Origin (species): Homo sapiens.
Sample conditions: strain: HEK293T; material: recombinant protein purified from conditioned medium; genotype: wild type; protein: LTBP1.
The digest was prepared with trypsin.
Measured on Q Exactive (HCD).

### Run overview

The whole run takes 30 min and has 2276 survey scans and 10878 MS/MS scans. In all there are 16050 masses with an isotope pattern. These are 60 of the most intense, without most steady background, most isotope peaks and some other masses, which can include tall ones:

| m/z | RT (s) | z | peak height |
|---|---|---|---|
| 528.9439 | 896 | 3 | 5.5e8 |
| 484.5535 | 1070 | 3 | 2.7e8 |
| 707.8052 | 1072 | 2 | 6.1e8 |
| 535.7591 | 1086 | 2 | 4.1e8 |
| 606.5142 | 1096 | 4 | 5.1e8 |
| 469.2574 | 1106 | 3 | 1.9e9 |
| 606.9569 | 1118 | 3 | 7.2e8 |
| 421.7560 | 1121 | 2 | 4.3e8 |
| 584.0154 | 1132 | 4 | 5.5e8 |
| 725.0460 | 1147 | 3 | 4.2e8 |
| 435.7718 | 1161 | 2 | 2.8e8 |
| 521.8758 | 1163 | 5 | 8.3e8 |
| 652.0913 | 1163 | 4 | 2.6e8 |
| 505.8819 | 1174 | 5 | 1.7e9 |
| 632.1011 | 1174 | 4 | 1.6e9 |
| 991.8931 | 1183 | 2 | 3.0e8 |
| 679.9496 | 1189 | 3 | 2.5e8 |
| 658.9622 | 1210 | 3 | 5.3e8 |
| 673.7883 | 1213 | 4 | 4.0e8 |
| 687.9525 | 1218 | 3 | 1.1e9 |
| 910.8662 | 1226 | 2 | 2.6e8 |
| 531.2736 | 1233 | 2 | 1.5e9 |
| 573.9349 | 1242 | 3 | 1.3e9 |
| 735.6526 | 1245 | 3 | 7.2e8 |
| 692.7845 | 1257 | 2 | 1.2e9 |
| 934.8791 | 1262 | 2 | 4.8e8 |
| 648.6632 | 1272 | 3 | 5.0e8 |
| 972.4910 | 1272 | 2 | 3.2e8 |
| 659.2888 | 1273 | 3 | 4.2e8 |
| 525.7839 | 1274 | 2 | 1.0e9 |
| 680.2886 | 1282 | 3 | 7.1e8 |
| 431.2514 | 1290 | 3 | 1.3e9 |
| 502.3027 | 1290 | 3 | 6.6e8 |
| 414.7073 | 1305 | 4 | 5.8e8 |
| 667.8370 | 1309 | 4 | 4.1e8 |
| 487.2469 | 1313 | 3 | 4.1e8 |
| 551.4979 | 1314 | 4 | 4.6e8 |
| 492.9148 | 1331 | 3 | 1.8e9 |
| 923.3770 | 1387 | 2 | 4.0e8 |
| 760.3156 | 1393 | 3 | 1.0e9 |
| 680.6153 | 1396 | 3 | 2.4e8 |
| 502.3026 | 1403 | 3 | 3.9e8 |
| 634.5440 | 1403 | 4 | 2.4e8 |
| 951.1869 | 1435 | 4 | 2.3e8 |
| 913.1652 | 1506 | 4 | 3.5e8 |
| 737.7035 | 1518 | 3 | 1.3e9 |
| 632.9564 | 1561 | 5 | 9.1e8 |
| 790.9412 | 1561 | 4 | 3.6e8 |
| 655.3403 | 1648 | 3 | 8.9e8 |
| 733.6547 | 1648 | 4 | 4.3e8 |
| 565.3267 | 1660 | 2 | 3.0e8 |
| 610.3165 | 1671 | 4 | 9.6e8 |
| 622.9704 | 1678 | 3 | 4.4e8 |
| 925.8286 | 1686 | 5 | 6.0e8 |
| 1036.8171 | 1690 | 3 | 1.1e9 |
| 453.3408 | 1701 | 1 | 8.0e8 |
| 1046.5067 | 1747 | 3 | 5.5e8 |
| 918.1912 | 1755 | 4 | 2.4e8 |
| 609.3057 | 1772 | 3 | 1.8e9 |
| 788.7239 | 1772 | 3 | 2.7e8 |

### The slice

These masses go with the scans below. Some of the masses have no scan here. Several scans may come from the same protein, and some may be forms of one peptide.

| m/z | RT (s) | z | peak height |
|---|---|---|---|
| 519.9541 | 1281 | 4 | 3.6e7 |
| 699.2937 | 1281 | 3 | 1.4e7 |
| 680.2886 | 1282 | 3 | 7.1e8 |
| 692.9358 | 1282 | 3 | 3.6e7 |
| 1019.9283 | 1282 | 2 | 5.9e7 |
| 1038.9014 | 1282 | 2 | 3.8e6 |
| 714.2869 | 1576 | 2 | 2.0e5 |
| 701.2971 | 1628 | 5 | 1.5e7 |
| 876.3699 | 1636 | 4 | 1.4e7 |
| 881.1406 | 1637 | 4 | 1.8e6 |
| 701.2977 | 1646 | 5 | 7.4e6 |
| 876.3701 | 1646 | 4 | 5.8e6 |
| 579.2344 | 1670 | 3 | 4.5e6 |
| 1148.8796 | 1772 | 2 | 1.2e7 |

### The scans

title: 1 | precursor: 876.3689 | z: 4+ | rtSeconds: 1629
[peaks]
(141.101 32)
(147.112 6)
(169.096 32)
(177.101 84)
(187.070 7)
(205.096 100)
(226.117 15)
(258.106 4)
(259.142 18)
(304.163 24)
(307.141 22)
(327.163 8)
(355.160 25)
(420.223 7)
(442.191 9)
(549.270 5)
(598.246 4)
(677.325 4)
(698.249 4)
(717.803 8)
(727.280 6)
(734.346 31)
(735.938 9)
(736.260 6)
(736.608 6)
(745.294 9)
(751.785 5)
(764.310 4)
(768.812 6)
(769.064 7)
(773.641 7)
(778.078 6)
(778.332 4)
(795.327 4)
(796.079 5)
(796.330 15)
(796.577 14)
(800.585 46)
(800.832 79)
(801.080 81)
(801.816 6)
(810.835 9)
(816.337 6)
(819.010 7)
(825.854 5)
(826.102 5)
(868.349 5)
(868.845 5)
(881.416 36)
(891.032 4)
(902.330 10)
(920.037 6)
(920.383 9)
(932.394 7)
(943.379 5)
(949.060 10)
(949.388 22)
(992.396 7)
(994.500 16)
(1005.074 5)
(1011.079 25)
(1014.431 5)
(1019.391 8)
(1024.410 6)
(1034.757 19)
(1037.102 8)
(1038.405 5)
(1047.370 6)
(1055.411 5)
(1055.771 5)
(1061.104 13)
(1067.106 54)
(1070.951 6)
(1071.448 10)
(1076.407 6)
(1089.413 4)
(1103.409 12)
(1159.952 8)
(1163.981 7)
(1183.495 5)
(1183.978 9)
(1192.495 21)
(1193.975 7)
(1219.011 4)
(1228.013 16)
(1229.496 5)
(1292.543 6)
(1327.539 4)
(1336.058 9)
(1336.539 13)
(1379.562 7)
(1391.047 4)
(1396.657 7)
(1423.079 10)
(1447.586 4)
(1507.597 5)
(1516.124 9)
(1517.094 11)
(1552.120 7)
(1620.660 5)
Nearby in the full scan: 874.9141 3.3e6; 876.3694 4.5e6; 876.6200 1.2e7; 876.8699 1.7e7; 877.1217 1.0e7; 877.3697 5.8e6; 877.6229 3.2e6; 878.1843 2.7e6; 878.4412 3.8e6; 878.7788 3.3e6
Candidate: GFVPAGESSSEAGGENYKDADEC[Carbamidomethyl]LLFGQEIC[Carbamidomethyl]K, carrying a calcium ion in place of two protons (+37.947 Da) at an undetermined site (90%)
What each peak is: 147.112 is y1 | 307.141 is y2 | 420.223 is y3 | 549.270 is y4 | 677.325 is y5 | 734.346 is y6 | 881.416 is y7 | 994.500 is y8 | 717.803 is y11(2+) | 1620.660 is y13 | 810.835 is y13(2+) | 868.349 is y14(2+) | 932.394 is y15(2+) | 1070.951 is y17(2+) | 1163.981 is y19(2+) | 1192.495 is y20(2+) | 795.327 is y20(3+) | 1228.013 is y21(2+) | 819.010 is y21(3+) | 1292.543 is y22(2+) | 1336.058 is y23(2+) | 891.032 is y23(3+) | 1379.562 is y24(2+) | 920.037 is y24(3+) | 1423.079 is y25(2+) | 949.060 is y25(3+) | 1516.124 is y27(2+) | 1011.079 is y27(3+) | 1034.757 is y28(3+) | 1067.106 is y29(3+) | 800.585 is y29(4+) | 205.096 is b2 | 304.163 is b3 | 1183.495 is y20-H2O(2+) | 1183.978 is y20-NH3(2+) | 1219.011 is y21-H2O(2+) | 1327.539 is y23-NH3(2+) | 1507.597 is y27-NH3(2+) | 177.101 is a2 | 141.101 is int(PA-CO) | 169.096 is int(PA) | 187.070 is int(GE) | 226.117 is int(PAG) | 258.106 is int(QE) | 355.160 is int(PAGE) | 442.191 is int(PAGES) | 800.832 is y29(4+)+i | 801.080 is y29(4+)+2i | 868.845 is y14(2+)+i | 949.388 is y25(3+)+i | 1071.448 is y17(2+)+i

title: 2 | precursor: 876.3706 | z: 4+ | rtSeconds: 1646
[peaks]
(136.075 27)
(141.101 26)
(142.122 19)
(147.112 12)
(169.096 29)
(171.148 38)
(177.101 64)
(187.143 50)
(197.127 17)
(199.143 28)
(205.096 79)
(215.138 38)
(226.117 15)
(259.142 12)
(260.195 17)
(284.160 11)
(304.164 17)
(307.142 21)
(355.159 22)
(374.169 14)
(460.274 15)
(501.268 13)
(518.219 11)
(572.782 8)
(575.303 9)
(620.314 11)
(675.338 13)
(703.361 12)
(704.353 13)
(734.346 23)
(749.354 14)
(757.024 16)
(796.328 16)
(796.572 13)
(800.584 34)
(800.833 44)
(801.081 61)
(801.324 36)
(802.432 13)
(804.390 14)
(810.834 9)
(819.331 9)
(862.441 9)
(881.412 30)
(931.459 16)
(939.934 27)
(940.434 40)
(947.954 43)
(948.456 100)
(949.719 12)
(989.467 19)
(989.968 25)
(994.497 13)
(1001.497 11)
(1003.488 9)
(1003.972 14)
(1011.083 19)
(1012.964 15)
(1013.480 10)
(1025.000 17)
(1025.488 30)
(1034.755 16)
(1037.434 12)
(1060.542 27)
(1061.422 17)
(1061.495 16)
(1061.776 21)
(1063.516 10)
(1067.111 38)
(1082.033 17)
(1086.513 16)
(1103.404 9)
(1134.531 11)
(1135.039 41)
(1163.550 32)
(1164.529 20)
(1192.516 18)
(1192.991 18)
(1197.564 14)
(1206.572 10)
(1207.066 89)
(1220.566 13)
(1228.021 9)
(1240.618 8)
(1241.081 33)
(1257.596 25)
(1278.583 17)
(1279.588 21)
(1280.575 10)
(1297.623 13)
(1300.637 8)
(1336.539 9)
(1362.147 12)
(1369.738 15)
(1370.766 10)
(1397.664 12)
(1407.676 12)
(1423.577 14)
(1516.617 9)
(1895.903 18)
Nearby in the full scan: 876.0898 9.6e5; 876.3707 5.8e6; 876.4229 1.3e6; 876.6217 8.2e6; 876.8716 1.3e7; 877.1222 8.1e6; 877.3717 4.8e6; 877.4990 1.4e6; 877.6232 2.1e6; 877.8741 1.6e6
Candidate: GFVPAGESSSEAGGENYKDADEC[Carbamidomethyl]LLFGQEIC[Carbamidomethyl]K + a potassium ion in place of a proton (+37.956 Da) (site open) (40%)
What each peak is: 147.112 is y1 | 307.142 is y2 | 734.346 is y6 | 881.412 is y7 | 994.497 is y8 | 810.834 is y13(2+) | 1228.021 is y21(2+) | 1011.083 is y27(3+) | 1034.755 is y28(3+) | 1067.111 is y29(3+) | 800.584 is y29(4+) | 205.096 is b2 | 304.164 is b3 | 177.101 is a2 | 136.075 is imm. Y | 800.833 is y29(4+)+i | 801.081 is y29(4+)+2i | 801.324 is y29(4+)+3i

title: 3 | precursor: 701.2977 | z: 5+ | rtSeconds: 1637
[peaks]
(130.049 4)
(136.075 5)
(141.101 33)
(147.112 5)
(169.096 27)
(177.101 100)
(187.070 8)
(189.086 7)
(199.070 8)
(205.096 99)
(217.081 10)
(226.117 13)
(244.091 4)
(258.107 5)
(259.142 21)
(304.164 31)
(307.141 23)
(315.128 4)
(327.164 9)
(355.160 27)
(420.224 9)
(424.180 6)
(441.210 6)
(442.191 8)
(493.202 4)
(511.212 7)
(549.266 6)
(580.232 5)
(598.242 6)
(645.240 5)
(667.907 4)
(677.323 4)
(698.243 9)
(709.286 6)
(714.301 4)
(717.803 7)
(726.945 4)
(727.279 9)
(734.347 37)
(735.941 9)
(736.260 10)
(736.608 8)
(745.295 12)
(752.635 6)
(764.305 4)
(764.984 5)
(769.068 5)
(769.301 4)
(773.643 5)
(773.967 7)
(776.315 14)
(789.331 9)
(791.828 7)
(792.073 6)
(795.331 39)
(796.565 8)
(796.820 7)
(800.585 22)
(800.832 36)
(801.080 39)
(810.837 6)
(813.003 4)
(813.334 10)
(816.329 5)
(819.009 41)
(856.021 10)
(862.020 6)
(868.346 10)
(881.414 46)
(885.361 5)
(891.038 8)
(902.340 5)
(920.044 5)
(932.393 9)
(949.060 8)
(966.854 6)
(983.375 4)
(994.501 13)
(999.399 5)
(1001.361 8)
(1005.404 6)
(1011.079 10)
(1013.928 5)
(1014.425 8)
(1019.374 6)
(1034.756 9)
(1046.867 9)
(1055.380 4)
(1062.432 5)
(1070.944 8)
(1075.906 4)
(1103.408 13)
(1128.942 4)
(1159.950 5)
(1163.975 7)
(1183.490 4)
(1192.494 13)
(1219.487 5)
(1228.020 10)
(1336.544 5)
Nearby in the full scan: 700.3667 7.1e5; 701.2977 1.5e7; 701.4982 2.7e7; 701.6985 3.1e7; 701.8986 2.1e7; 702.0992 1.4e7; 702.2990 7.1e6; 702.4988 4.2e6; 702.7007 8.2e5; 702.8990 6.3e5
The same neutral mass as scan 1, at another charge and at about the same time. The peaks in common include that scan's y20(3+), y21(2+), y21(3+), y23(3+), y24(3+), y25(3+), y27(3+) and y28(3+).
Candidate: GFVPAGESSSEAGGENYKDADEC[Carbamidomethyl]LLFGQEIC[Carbamidomethyl]K with a calcium ion in place of two protons (+37.947 Da); the site is not settled (90%)
What each peak is: 147.112 is y1 | 307.141 is y2 | 420.224 is y3 | 549.266 is y4 | 677.323 is y5 | 734.347 is y6 | 881.414 is y7 | 441.210 is y7(2+) | 994.501 is y8 | 717.803 is y11(2+) | 810.837 is y13(2+) | 868.346 is y14(2+) | 932.393 is y15(2+) | 1013.928 is y16(2+) | 1070.944 is y17(2+) | 714.301 is y17(3+) | 1163.975 is y19(2+) | 776.315 is y19(3+) | 1192.494 is y20(2+) | 795.331 is y20(3+) | 1228.020 is y21(2+) | 819.009 is y21(3+) | 862.020 is y22(3+) | 891.038 is y23(3+) | 920.044 is y24(3+) | 949.060 is y25(3+) | 1011.079 is y27(3+) | 1034.756 is y28(3+) | 205.096 is b2 | 304.164 is b3 | 709.286 is y11-NH3(2+) | 1005.404 is y16-NH3(2+) | 1062.432 is y17-NH3(2+) | 1183.490 is y20-H2O(2+) | 1219.487 is y21-NH3(2+) | 177.101 is a2 | 141.101 is int(PA-CO) | 169.096 is int(PA) | 187.070 is int(GE) | 189.086 is int(ES-CO) | 199.070 is int(ES-H2O) | 217.081 is int(ES) | 226.117 is int(PAG) | 244.091 is int(EN) | 258.107 is int(QE) | 315.128 is int(GQE) | 355.160 is int(PAGE) | 442.191 is int(PAGES) | 136.075 is imm. Y | 1014.425 is y16(2+)+i

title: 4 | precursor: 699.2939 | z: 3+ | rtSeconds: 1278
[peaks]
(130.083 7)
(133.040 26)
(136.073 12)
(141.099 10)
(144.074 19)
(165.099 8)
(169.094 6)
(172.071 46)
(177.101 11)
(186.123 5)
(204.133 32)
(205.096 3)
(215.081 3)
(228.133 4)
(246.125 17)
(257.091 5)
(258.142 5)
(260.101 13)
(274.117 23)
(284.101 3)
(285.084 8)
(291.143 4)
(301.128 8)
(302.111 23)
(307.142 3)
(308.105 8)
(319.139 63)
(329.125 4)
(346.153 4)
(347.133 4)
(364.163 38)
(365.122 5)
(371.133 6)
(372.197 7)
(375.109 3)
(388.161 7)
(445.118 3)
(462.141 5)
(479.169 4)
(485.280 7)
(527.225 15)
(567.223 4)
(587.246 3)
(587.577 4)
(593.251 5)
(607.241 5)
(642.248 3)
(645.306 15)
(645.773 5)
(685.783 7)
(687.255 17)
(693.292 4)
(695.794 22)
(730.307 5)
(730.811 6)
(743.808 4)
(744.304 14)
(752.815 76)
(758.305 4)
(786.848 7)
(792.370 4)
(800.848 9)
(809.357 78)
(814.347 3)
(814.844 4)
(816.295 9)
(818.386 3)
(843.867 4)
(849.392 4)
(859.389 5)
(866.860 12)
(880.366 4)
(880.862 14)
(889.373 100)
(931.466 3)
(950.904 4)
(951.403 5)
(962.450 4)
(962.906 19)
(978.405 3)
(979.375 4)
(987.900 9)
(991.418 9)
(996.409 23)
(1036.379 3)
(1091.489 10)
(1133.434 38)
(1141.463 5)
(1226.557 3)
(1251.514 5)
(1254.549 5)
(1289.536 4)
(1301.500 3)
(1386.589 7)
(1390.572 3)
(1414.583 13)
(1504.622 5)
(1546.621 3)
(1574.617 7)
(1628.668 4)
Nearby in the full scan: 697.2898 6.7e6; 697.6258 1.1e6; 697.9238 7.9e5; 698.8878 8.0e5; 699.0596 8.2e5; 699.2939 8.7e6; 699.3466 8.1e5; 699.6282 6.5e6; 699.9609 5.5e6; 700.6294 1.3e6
Candidate: no reliable match

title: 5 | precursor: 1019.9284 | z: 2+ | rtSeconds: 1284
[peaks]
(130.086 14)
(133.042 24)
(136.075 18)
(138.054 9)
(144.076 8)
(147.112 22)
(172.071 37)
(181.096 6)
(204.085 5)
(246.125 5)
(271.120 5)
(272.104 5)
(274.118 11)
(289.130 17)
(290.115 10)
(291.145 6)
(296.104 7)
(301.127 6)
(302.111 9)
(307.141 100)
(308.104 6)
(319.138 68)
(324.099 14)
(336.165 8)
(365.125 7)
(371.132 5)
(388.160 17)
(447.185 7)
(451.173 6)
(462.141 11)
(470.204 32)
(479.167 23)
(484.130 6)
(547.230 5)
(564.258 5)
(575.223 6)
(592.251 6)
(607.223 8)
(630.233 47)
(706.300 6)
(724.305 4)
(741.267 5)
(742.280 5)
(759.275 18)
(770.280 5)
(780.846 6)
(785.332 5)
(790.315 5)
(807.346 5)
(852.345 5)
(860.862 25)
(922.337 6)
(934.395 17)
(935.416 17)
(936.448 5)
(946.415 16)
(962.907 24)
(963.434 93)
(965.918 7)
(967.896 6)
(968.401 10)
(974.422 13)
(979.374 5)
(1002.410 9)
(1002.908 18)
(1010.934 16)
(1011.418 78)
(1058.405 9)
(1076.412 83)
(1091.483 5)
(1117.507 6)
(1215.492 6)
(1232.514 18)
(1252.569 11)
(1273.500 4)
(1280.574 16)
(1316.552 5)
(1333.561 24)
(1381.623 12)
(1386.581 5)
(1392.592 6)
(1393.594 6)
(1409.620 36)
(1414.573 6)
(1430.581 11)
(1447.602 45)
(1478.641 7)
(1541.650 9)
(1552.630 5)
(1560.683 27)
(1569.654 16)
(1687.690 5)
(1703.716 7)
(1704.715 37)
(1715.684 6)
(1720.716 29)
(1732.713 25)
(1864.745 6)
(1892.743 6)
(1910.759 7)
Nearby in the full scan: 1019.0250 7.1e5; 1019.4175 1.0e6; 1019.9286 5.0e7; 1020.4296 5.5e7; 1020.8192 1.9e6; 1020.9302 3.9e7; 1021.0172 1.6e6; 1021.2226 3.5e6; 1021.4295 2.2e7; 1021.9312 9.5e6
Candidate: NGFC[Carbamidomethyl]LNTRPGYEC[Carbamidomethyl]YC[Carbamidomethyl]K (99%)
What each peak is: 147.112 is y1 | 307.141 is y2 | 470.204 is y3 | 630.233 is y4 | 759.275 is y5 | 922.337 is y6 | 1076.412 is y8 | 1232.514 is y9 | 1333.561 is y10 | 1447.602 is y11 | 724.305 is y11(2+) | 1560.683 is y12 | 780.846 is y12(2+) | 1720.716 is y13 | 860.862 is y13(2+) | 934.395 is y14(2+) | 962.907 is y15(2+) | 172.071 is b2 | 319.138 is b3 | 479.167 is b4 | 592.251 is b5 | 706.300 is b6 | 807.346 is b7 | 963.434 is b8 | 1117.507 is b10 | 1280.574 is b11 | 1409.620 is b12 | 1569.654 is b13 | 785.332 is b13(2+) | 1732.713 is b14 | 1892.743 is b15 | 130.086 is y1-NH3 | 289.130 is y2-H2O | 290.115 is y2-NH3 | 741.267 is y5-H2O | 1058.405 is y8-H2O | 1215.492 is y9-NH3 | 1430.581 is y11-NH3 | 852.345 is y13-NH3(2+) | 301.127 is b3-H2O | 302.111 is b3-NH3 | 462.141 is b4-NH3 | 575.223 is b5-NH3 | 790.315 is b7-NH3 | 946.415 is b8-NH3 | 1392.592 is b12-NH3 | 1552.630 is b13-NH3 | 1715.684 is b14-NH3 | 144.076 is a2 | 291.145 is a3 | 451.173 is a4 | 564.258 is a5 | 1381.623 is a12 | 1541.650 is a13 | 1704.715 is a14 | 1864.745 is a15 | 1011.418 is precursor-NH3(2+) | 246.125 is int(C[Carbamidomethyl]L-CO) | 274.118 is int(C[Carbamidomethyl]L) | 296.104 is int(C[Carbamidomethyl]Y-CO) | 308.104 is int(FC[Carbamidomethyl]) | 324.099 is int(C[Carbamidomethyl]Y) | 365.125 is int(GFC[Carbamidomethyl]) | 447.185 is int(PGYE) | 484.130 is int(C[Carbamidomethyl]YC[Carbamidomethyl]) | 770.280 is int(PGYEC[Carbamidomethyl]Y) | 133.042 is imm. C(cam) | 136.075 is imm. Y | 1393.594 is b12-NH3+i

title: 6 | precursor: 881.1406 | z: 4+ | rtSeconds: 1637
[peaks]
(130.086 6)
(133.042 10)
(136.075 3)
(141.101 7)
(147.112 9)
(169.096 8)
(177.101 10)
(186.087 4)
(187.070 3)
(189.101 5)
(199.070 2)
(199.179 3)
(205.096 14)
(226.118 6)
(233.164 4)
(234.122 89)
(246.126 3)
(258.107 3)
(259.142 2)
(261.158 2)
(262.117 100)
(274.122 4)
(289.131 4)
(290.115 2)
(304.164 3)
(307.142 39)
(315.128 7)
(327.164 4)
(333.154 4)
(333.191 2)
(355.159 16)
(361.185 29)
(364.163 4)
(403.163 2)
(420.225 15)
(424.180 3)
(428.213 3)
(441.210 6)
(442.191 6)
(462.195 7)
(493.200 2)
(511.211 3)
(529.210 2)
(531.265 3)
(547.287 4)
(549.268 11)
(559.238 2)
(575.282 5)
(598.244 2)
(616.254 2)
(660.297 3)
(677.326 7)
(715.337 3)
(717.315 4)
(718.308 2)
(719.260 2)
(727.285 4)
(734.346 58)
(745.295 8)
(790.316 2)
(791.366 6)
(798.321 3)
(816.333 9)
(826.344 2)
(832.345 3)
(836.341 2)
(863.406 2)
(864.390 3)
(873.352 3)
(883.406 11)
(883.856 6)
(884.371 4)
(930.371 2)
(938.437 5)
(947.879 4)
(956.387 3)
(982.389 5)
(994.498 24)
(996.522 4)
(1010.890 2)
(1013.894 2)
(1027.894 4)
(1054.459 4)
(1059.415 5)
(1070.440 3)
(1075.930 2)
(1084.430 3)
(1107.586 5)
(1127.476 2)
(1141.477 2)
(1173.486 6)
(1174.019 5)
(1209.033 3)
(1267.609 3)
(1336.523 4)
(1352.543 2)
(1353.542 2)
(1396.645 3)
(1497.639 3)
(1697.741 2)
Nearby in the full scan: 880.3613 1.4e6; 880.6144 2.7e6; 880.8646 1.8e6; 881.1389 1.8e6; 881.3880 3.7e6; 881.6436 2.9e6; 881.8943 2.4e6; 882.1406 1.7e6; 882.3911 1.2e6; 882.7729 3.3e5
Relative to scan 3, this peptide measures about 19.08 Da heavier. Recurring here: that scan's y1, y2, y3, y4, y5, y6, y7(2+) and y8.
Candidate: [Carbamidomethyl]-GFVPAGESSSEAGGENYKDADEC[Carbamidomethyl]LLFGQEIC[Carbamidomethyl]K (70%)
What each peak is: 147.112 is y1 | 307.142 is y2 | 420.225 is y3 | 549.268 is y4 | 677.326 is y5 | 734.346 is y6 | 441.210 is y7(2+) | 994.498 is y8 | 1107.586 is y9 | 1267.609 is y10 | 1396.645 is y11 | 1697.741 is y14 | 1209.033 is y21(2+) | 1054.459 is y29(3+) | 262.117 is b2 | 361.185 is b3 | 715.337 is b7 | 130.086 is y1-NH3 | 289.131 is y2-H2O | 290.115 is y2-NH3 | 660.297 is y5-NH3 | 717.315 is y6-NH3 | 863.406 is y7-H2O | 864.390 is y7-NH3 | 234.122 is a2 | 333.191 is a3 | 141.101 is int(PA-CO) | 169.096 is int(PA) | 177.101 is int(FG-CO) | 186.087 is int(GQ) | 187.070 is int(GE) | 205.096 is int(FG) | 226.118 is int(PAG) | 233.164 is int(LF-CO) | 246.126 is int(C[Carbamidomethyl]L-CO) | 258.107 is int(QE) | 261.158 is int(LF) | 274.122 is int(C[Carbamidomethyl]L) | 315.128 is int(GQE) | 333.154 is int(FGQ) | 355.159 is int(PAGE) | 403.163 is int(EC[Carbamidomethyl]L) | 428.213 is int(GQEI) | 442.191 is int(PAGES) | 462.195 is int(FGQE) | 133.042 is imm. C(cam) | 136.075 is imm. Y

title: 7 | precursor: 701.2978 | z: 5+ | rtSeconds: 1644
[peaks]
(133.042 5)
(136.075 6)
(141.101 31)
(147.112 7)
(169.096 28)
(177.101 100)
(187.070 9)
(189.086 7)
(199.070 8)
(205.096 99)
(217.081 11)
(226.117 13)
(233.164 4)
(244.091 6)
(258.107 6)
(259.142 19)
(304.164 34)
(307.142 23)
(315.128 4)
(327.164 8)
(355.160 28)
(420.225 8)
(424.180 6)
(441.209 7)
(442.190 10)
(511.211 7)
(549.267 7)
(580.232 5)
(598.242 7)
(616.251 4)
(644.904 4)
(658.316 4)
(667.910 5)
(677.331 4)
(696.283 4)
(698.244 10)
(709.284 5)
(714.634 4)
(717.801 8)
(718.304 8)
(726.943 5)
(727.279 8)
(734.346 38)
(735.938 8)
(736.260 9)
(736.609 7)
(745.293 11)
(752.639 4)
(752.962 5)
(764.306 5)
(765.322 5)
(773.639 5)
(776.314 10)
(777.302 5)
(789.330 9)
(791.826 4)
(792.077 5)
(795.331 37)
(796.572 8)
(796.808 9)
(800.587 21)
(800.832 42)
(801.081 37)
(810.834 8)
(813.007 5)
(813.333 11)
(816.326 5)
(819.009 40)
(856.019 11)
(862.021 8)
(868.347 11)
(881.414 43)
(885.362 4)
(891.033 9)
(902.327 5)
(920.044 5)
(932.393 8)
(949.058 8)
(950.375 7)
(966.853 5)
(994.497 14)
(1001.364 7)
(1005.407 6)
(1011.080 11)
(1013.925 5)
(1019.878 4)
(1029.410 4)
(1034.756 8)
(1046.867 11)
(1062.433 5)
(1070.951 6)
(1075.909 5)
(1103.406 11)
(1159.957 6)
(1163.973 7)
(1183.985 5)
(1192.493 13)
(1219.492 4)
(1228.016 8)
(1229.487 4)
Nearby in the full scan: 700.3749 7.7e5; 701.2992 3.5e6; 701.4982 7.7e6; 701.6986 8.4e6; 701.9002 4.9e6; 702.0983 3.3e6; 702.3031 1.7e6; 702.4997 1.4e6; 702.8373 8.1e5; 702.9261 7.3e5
The same precursor as scan 3 and at about the same time. The peaks in common include scan 3's y21(2+), y21(3+), y22(3+), y23(3+), y24(3+), y25(3+), y27(3+) and y28(3+).
Candidate: GFVPAGESSSEAGGENYKDADEC[Carbamidomethyl]LLFGQEIC[Carbamidomethyl]K with a calcium ion in place of two protons (+37.947 Da) (unlocalised) (90%)
What each peak is: 147.112 is y1 | 307.142 is y2 | 420.225 is y3 | 549.267 is y4 | 677.331 is y5 | 734.346 is y6 | 881.414 is y7 | 441.209 is y7(2+) | 994.497 is y8 | 717.801 is y11(2+) | 810.834 is y13(2+) | 868.347 is y14(2+) | 932.393 is y15(2+) | 1013.925 is y16(2+) | 1070.951 is y17(2+) | 1163.973 is y19(2+) | 776.314 is y19(3+) | 1192.493 is y20(2+) | 795.331 is y20(3+) | 1228.016 is y21(2+) | 819.009 is y21(3+) | 862.021 is y22(3+) | 891.033 is y23(3+) | 920.044 is y24(3+) | 949.058 is y25(3+) | 1011.080 is y27(3+) | 1034.756 is y28(3+) | 205.096 is b2 | 304.164 is b3 | 658.316 is b7 | 709.284 is y11-NH3(2+) | 1005.407 is y16-NH3(2+) | 1062.433 is y17-NH3(2+) | 1183.985 is y20-NH3(2+) | 1219.492 is y21-NH3(2+) | 177.101 is a2 | 141.101 is int(PA-CO) | 169.096 is int(PA) | 187.070 is int(GE) | 189.086 is int(ES-CO) | 199.070 is int(ES-H2O) | 217.081 is int(ES) | 226.117 is int(PAG) | 244.091 is int(EN) | 258.107 is int(QE) | 315.128 is int(GQE) | 355.160 is int(PAGE) | 442.190 is int(PAGES) | 133.042 is imm. C(cam) | 136.075 is imm. Y | 718.304 is y11(2+)+i

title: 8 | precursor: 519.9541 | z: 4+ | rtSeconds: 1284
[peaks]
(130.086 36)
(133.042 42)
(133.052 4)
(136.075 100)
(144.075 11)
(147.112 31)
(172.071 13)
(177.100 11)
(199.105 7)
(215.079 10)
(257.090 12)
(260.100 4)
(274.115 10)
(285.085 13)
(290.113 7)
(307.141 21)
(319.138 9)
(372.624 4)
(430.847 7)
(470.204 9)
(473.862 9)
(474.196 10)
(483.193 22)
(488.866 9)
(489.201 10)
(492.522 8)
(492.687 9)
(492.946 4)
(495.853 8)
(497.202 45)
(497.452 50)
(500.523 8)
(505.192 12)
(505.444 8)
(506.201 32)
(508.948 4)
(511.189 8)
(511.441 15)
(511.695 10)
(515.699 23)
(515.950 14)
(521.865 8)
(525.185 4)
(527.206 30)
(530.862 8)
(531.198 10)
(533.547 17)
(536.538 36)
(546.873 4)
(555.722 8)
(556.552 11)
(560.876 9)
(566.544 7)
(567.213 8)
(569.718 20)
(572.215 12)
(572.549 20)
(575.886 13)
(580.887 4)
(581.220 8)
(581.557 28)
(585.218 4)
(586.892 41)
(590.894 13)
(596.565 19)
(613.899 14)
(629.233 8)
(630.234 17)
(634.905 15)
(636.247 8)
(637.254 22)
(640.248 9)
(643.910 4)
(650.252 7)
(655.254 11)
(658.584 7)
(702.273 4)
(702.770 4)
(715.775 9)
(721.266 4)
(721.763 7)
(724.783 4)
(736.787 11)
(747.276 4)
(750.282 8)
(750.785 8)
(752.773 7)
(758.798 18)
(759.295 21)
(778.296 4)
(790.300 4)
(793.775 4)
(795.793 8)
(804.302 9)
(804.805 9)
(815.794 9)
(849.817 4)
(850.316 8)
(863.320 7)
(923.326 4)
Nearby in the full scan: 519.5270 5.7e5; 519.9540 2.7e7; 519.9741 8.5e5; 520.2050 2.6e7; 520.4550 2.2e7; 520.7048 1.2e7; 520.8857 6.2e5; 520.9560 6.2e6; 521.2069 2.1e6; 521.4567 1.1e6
Against scan 5, this peptide measures about 37.95 Da heavier. Recurring here: that scan's b2, b3, y1, y2, y3 and y4. Moved by the same mass, divided by the ion's charge: that scan's b13(2+) to 804.302.
Candidate: NGFC[Carbamidomethyl]LNTRPGYEC[Carbamidomethyl]YC[Carbamidomethyl]K + a calcium ion in place of two protons (+37.947 Da) (site open) (90%)
What each peak is: 147.112 is y1 | 307.141 is y2 | 470.204 is y3 | 630.234 is y4 | 495.853 is y11(3+) | 533.547 is y12(3+) | 586.892 is y13(3+) | 172.071 is b2 | 319.138 is b3 | 804.302 is b13(2+) | 130.086 is y1-NH3 | 290.113 is y2-NH3 | 715.775 is b12-NH3(2+) | 795.793 is b13-NH3(2+) | 144.075 is a2 | 515.699 is precursor-NH3(4+) | 133.042 is imm. C(cam) | 136.075 is imm. Y | 515.950 is precursor-NH3(4+)+i | 804.805 is b13(2+)+i

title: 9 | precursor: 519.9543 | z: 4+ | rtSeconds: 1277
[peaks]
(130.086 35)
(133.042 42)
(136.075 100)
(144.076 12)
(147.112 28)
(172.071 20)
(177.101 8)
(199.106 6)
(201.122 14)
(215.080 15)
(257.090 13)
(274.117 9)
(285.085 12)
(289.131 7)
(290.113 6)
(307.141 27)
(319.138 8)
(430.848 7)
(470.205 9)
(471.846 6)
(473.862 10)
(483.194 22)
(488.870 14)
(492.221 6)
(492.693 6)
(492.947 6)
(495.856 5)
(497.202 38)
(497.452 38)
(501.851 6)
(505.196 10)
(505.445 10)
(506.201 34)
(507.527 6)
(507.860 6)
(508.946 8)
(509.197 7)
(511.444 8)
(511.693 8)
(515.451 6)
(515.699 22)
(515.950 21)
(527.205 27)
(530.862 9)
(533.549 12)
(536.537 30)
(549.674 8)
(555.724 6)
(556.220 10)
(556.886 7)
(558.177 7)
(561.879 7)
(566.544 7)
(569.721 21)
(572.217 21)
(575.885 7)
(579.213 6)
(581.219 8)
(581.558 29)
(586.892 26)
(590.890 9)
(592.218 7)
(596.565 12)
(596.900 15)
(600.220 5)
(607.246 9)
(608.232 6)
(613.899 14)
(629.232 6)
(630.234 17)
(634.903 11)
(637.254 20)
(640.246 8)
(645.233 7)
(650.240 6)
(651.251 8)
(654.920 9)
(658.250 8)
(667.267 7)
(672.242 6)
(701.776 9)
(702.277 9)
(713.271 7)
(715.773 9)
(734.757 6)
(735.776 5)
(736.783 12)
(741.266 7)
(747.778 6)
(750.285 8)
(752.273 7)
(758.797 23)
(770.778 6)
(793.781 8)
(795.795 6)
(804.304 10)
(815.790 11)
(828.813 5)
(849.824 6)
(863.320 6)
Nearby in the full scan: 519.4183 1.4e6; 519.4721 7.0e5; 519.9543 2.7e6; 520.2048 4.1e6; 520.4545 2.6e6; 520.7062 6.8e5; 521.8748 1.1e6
The same precursor as scan 8 and at about the same time. Shared peaks include scan 8's b13(2+), y1, y2, y3, y4, y11(3+), y12(3+) and y13(3+).
Candidate: NGFC[Carbamidomethyl]LNTRPGYEC[Carbamidomethyl]YC[Carbamidomethyl]K and a calcium ion in place of two protons (+37.947 Da), position not fixed by the fragments (90%)
What each peak is: 147.112 is y1 | 307.141 is y2 | 470.205 is y3 | 630.234 is y4 | 495.856 is y11(3+) | 533.549 is y12(3+) | 586.892 is y13(3+) | 654.920 is y15(3+) | 172.071 is b2 | 319.138 is b3 | 804.304 is b13(2+) | 130.086 is y1-NH3 | 289.131 is y2-H2O | 290.113 is y2-NH3 | 734.757 is y11-NH3(2+) | 715.773 is b12-NH3(2+) | 795.795 is b13-NH3(2+) | 144.076 is a2 | 515.451 is precursor-H2O(4+) | 515.699 is precursor-NH3(4+) | 133.042 is imm. C(cam) | 136.075 is imm. Y | 515.950 is precursor-NH3(4+)+i

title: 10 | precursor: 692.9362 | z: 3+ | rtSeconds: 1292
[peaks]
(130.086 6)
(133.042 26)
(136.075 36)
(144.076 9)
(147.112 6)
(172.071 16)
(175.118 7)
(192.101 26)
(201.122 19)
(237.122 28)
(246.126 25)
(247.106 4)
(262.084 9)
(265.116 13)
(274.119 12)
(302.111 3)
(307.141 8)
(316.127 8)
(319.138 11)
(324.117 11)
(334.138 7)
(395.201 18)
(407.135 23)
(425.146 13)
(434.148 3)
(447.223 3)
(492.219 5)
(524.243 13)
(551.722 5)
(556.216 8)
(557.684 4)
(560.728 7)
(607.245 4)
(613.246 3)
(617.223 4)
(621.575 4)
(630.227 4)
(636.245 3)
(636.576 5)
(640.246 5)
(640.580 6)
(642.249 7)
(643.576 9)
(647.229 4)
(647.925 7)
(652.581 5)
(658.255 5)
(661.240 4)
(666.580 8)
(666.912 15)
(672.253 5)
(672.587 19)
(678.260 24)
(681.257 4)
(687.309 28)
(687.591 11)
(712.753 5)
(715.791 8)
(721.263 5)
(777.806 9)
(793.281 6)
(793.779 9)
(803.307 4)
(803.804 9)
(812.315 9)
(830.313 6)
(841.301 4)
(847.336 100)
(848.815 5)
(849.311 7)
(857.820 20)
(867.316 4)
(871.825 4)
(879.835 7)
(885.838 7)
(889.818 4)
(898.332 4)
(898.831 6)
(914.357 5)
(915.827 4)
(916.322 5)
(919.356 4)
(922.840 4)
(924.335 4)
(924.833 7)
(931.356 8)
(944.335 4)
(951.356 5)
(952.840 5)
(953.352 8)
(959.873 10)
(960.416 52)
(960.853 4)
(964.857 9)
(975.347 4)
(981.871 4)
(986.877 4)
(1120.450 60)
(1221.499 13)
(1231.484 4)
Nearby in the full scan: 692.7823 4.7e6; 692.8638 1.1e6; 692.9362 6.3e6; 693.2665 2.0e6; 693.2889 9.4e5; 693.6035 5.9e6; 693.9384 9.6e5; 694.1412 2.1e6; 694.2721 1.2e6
Candidate: NGFC[Carbamidomethyl]LNTRPGYEC[Carbamidomethyl]YC[Carbamidomethyl]K with a calcium ion in place of two protons (+37.947 Da) (unlocalised) (40%)
What each peak is: 147.112 is y1 | 307.141 is y2 | 630.227 is y4 | 557.684 is y8(2+) | 879.835 is y13(2+) | 981.871 is y15(2+) | 172.071 is b2 | 319.138 is b3 | 885.838 is b14(2+) | 130.086 is y1-NH3 | 302.111 is b3-NH3 | 144.076 is a2 | 133.042 is imm. C(cam) | 136.075 is imm. Y

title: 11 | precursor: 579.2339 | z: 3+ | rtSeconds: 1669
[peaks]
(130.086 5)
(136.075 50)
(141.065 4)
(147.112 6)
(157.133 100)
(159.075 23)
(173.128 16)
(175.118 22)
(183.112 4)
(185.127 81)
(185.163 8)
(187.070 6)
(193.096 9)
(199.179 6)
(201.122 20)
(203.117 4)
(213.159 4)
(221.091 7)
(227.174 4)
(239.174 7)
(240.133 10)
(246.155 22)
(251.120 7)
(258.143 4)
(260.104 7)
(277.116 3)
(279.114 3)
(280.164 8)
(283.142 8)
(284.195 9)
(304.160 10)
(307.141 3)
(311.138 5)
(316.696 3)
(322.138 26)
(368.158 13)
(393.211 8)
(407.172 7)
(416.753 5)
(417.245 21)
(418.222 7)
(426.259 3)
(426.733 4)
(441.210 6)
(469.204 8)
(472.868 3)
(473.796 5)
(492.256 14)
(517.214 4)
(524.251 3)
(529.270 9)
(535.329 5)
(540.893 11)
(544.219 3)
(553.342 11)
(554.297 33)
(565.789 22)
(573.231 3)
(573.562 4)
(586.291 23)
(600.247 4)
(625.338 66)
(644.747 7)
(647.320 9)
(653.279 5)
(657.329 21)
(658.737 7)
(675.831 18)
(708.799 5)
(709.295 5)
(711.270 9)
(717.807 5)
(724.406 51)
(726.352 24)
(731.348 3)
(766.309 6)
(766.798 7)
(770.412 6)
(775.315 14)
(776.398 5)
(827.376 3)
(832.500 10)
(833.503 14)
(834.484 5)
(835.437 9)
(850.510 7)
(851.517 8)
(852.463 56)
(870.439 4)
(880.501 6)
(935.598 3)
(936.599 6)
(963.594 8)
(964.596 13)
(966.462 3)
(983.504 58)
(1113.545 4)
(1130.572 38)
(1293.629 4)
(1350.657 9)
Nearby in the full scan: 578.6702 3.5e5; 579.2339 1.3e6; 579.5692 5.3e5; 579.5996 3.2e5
Candidate: no confident match

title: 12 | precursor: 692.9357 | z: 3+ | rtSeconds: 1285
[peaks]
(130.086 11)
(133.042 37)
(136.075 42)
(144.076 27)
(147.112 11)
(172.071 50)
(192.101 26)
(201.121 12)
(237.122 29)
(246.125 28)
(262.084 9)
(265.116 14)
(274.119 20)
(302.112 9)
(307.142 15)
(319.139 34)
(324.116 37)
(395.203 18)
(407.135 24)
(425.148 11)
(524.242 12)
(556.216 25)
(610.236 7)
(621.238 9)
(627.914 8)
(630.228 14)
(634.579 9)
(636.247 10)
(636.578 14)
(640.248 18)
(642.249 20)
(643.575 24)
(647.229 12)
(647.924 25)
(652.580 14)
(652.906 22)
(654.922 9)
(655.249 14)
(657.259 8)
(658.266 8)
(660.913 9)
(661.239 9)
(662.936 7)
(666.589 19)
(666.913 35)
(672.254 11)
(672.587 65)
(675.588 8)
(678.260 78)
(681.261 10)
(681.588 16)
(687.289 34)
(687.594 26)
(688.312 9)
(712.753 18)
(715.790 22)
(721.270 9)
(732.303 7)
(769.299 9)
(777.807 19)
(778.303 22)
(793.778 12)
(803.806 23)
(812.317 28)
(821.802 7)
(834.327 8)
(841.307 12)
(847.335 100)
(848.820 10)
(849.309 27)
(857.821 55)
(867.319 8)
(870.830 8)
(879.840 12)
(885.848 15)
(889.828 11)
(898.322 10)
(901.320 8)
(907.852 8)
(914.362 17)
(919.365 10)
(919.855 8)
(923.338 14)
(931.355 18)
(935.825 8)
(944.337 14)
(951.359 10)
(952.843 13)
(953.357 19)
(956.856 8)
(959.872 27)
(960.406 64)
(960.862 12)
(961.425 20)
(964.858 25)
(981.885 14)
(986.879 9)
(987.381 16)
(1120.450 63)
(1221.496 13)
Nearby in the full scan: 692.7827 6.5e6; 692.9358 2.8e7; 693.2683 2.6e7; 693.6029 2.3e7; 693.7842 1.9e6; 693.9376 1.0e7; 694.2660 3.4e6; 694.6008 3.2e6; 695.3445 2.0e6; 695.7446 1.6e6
Candidate: NGFC[Carbamidomethyl]LNTRPGYEC[Carbamidomethyl]YC[Carbamidomethyl]K with a calcium ion in place of two protons (+37.947 Da); the site is not settled (40%)
What each peak is: 147.112 is y1 | 307.142 is y2 | 630.228 is y4 | 879.840 is y13(2+) | 953.357 is y14(2+) | 981.885 is y15(2+) | 654.922 is y15(3+) | 172.071 is b2 | 319.139 is b3 | 885.848 is b14(2+) | 130.086 is y1-NH3 | 870.830 is y13-H2O(2+) | 302.112 is b3-NH3 | 715.790 is b12-NH3(2+) | 956.856 is b15-H2O(2+) | 144.076 is a2 | 133.042 is imm. C(cam) | 136.075 is imm. Y

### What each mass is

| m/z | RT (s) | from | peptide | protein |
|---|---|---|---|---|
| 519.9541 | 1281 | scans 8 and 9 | NGFC[Carbamidomethyl]LNTRPGYEC[Carbamidomethyl]YC[Carbamidomethyl]K with a calcium ion in place of two protons (+37.947 Da) (unlocalised) | LTBP1 |
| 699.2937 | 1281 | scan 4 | unknown | - |
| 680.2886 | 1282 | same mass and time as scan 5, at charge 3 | NGFC[Carbamidomethyl]LNTRPGYEC[Carbamidomethyl]YC[Carbamidomethyl]K | LTBP1 |
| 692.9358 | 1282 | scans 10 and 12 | NGFC[Carbamidomethyl]LNTRPGYEC[Carbamidomethyl]YC[Carbamidomethyl]K plus a calcium ion in place of two protons (+37.947 Da), site not determined (only a guess) | LTBP1, if the peptide is right |
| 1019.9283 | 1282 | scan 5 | NGFC[Carbamidomethyl]LNTRPGYEC[Carbamidomethyl]YC[Carbamidomethyl]K | LTBP1 |
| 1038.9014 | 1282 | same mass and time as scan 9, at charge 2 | NGFC[Carbamidomethyl]LNTRPGYEC[Carbamidomethyl]YC[Carbamidomethyl]K with a calcium ion in place of two protons (+37.947 Da) (unlocalised) | LTBP1 |
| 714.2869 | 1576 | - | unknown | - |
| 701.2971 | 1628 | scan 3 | GFVPAGESSSEAGGENYKDADEC[Carbamidomethyl]LLFGQEIC[Carbamidomethyl]K plus a calcium ion in place of two protons (+37.947 Da), site not determined | LTBP1 |
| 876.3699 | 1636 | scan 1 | GFVPAGESSSEAGGENYKDADEC[Carbamidomethyl]LLFGQEIC[Carbamidomethyl]K with a calcium ion in place of two protons (+37.947 Da) (unlocalised) | LTBP1 |
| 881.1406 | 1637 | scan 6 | [Carbamidomethyl]-GFVPAGESSSEAGGENYKDADEC[Carbamidomethyl]LLFGQEIC[Carbamidomethyl]K (uncertain) | LTBP1, if the peptide is right |
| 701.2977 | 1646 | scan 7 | GFVPAGESSSEAGGENYKDADEC[Carbamidomethyl]LLFGQEIC[Carbamidomethyl]K plus a calcium ion in place of two protons (+37.947 Da), site not determined | LTBP1 |
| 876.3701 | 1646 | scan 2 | GFVPAGESSSEAGGENYKDADEC[Carbamidomethyl]LLFGQEIC[Carbamidomethyl]K, carrying a potassium ion in place of a proton (+37.956 Da) at an undetermined site (only a guess) | LTBP1, if the peptide is right |
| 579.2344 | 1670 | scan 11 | unknown | - |
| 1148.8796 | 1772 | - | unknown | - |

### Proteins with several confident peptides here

- Scans 1, 3, 5, 7, 8 and 9: 2 peptides of Latent-transforming growth factor beta-binding protein 1 (LTBP1, Q14766). These scans cover residues 1406-1453 of its 1721 residues. Scans 2, 6, 10 and 12 may belong here too.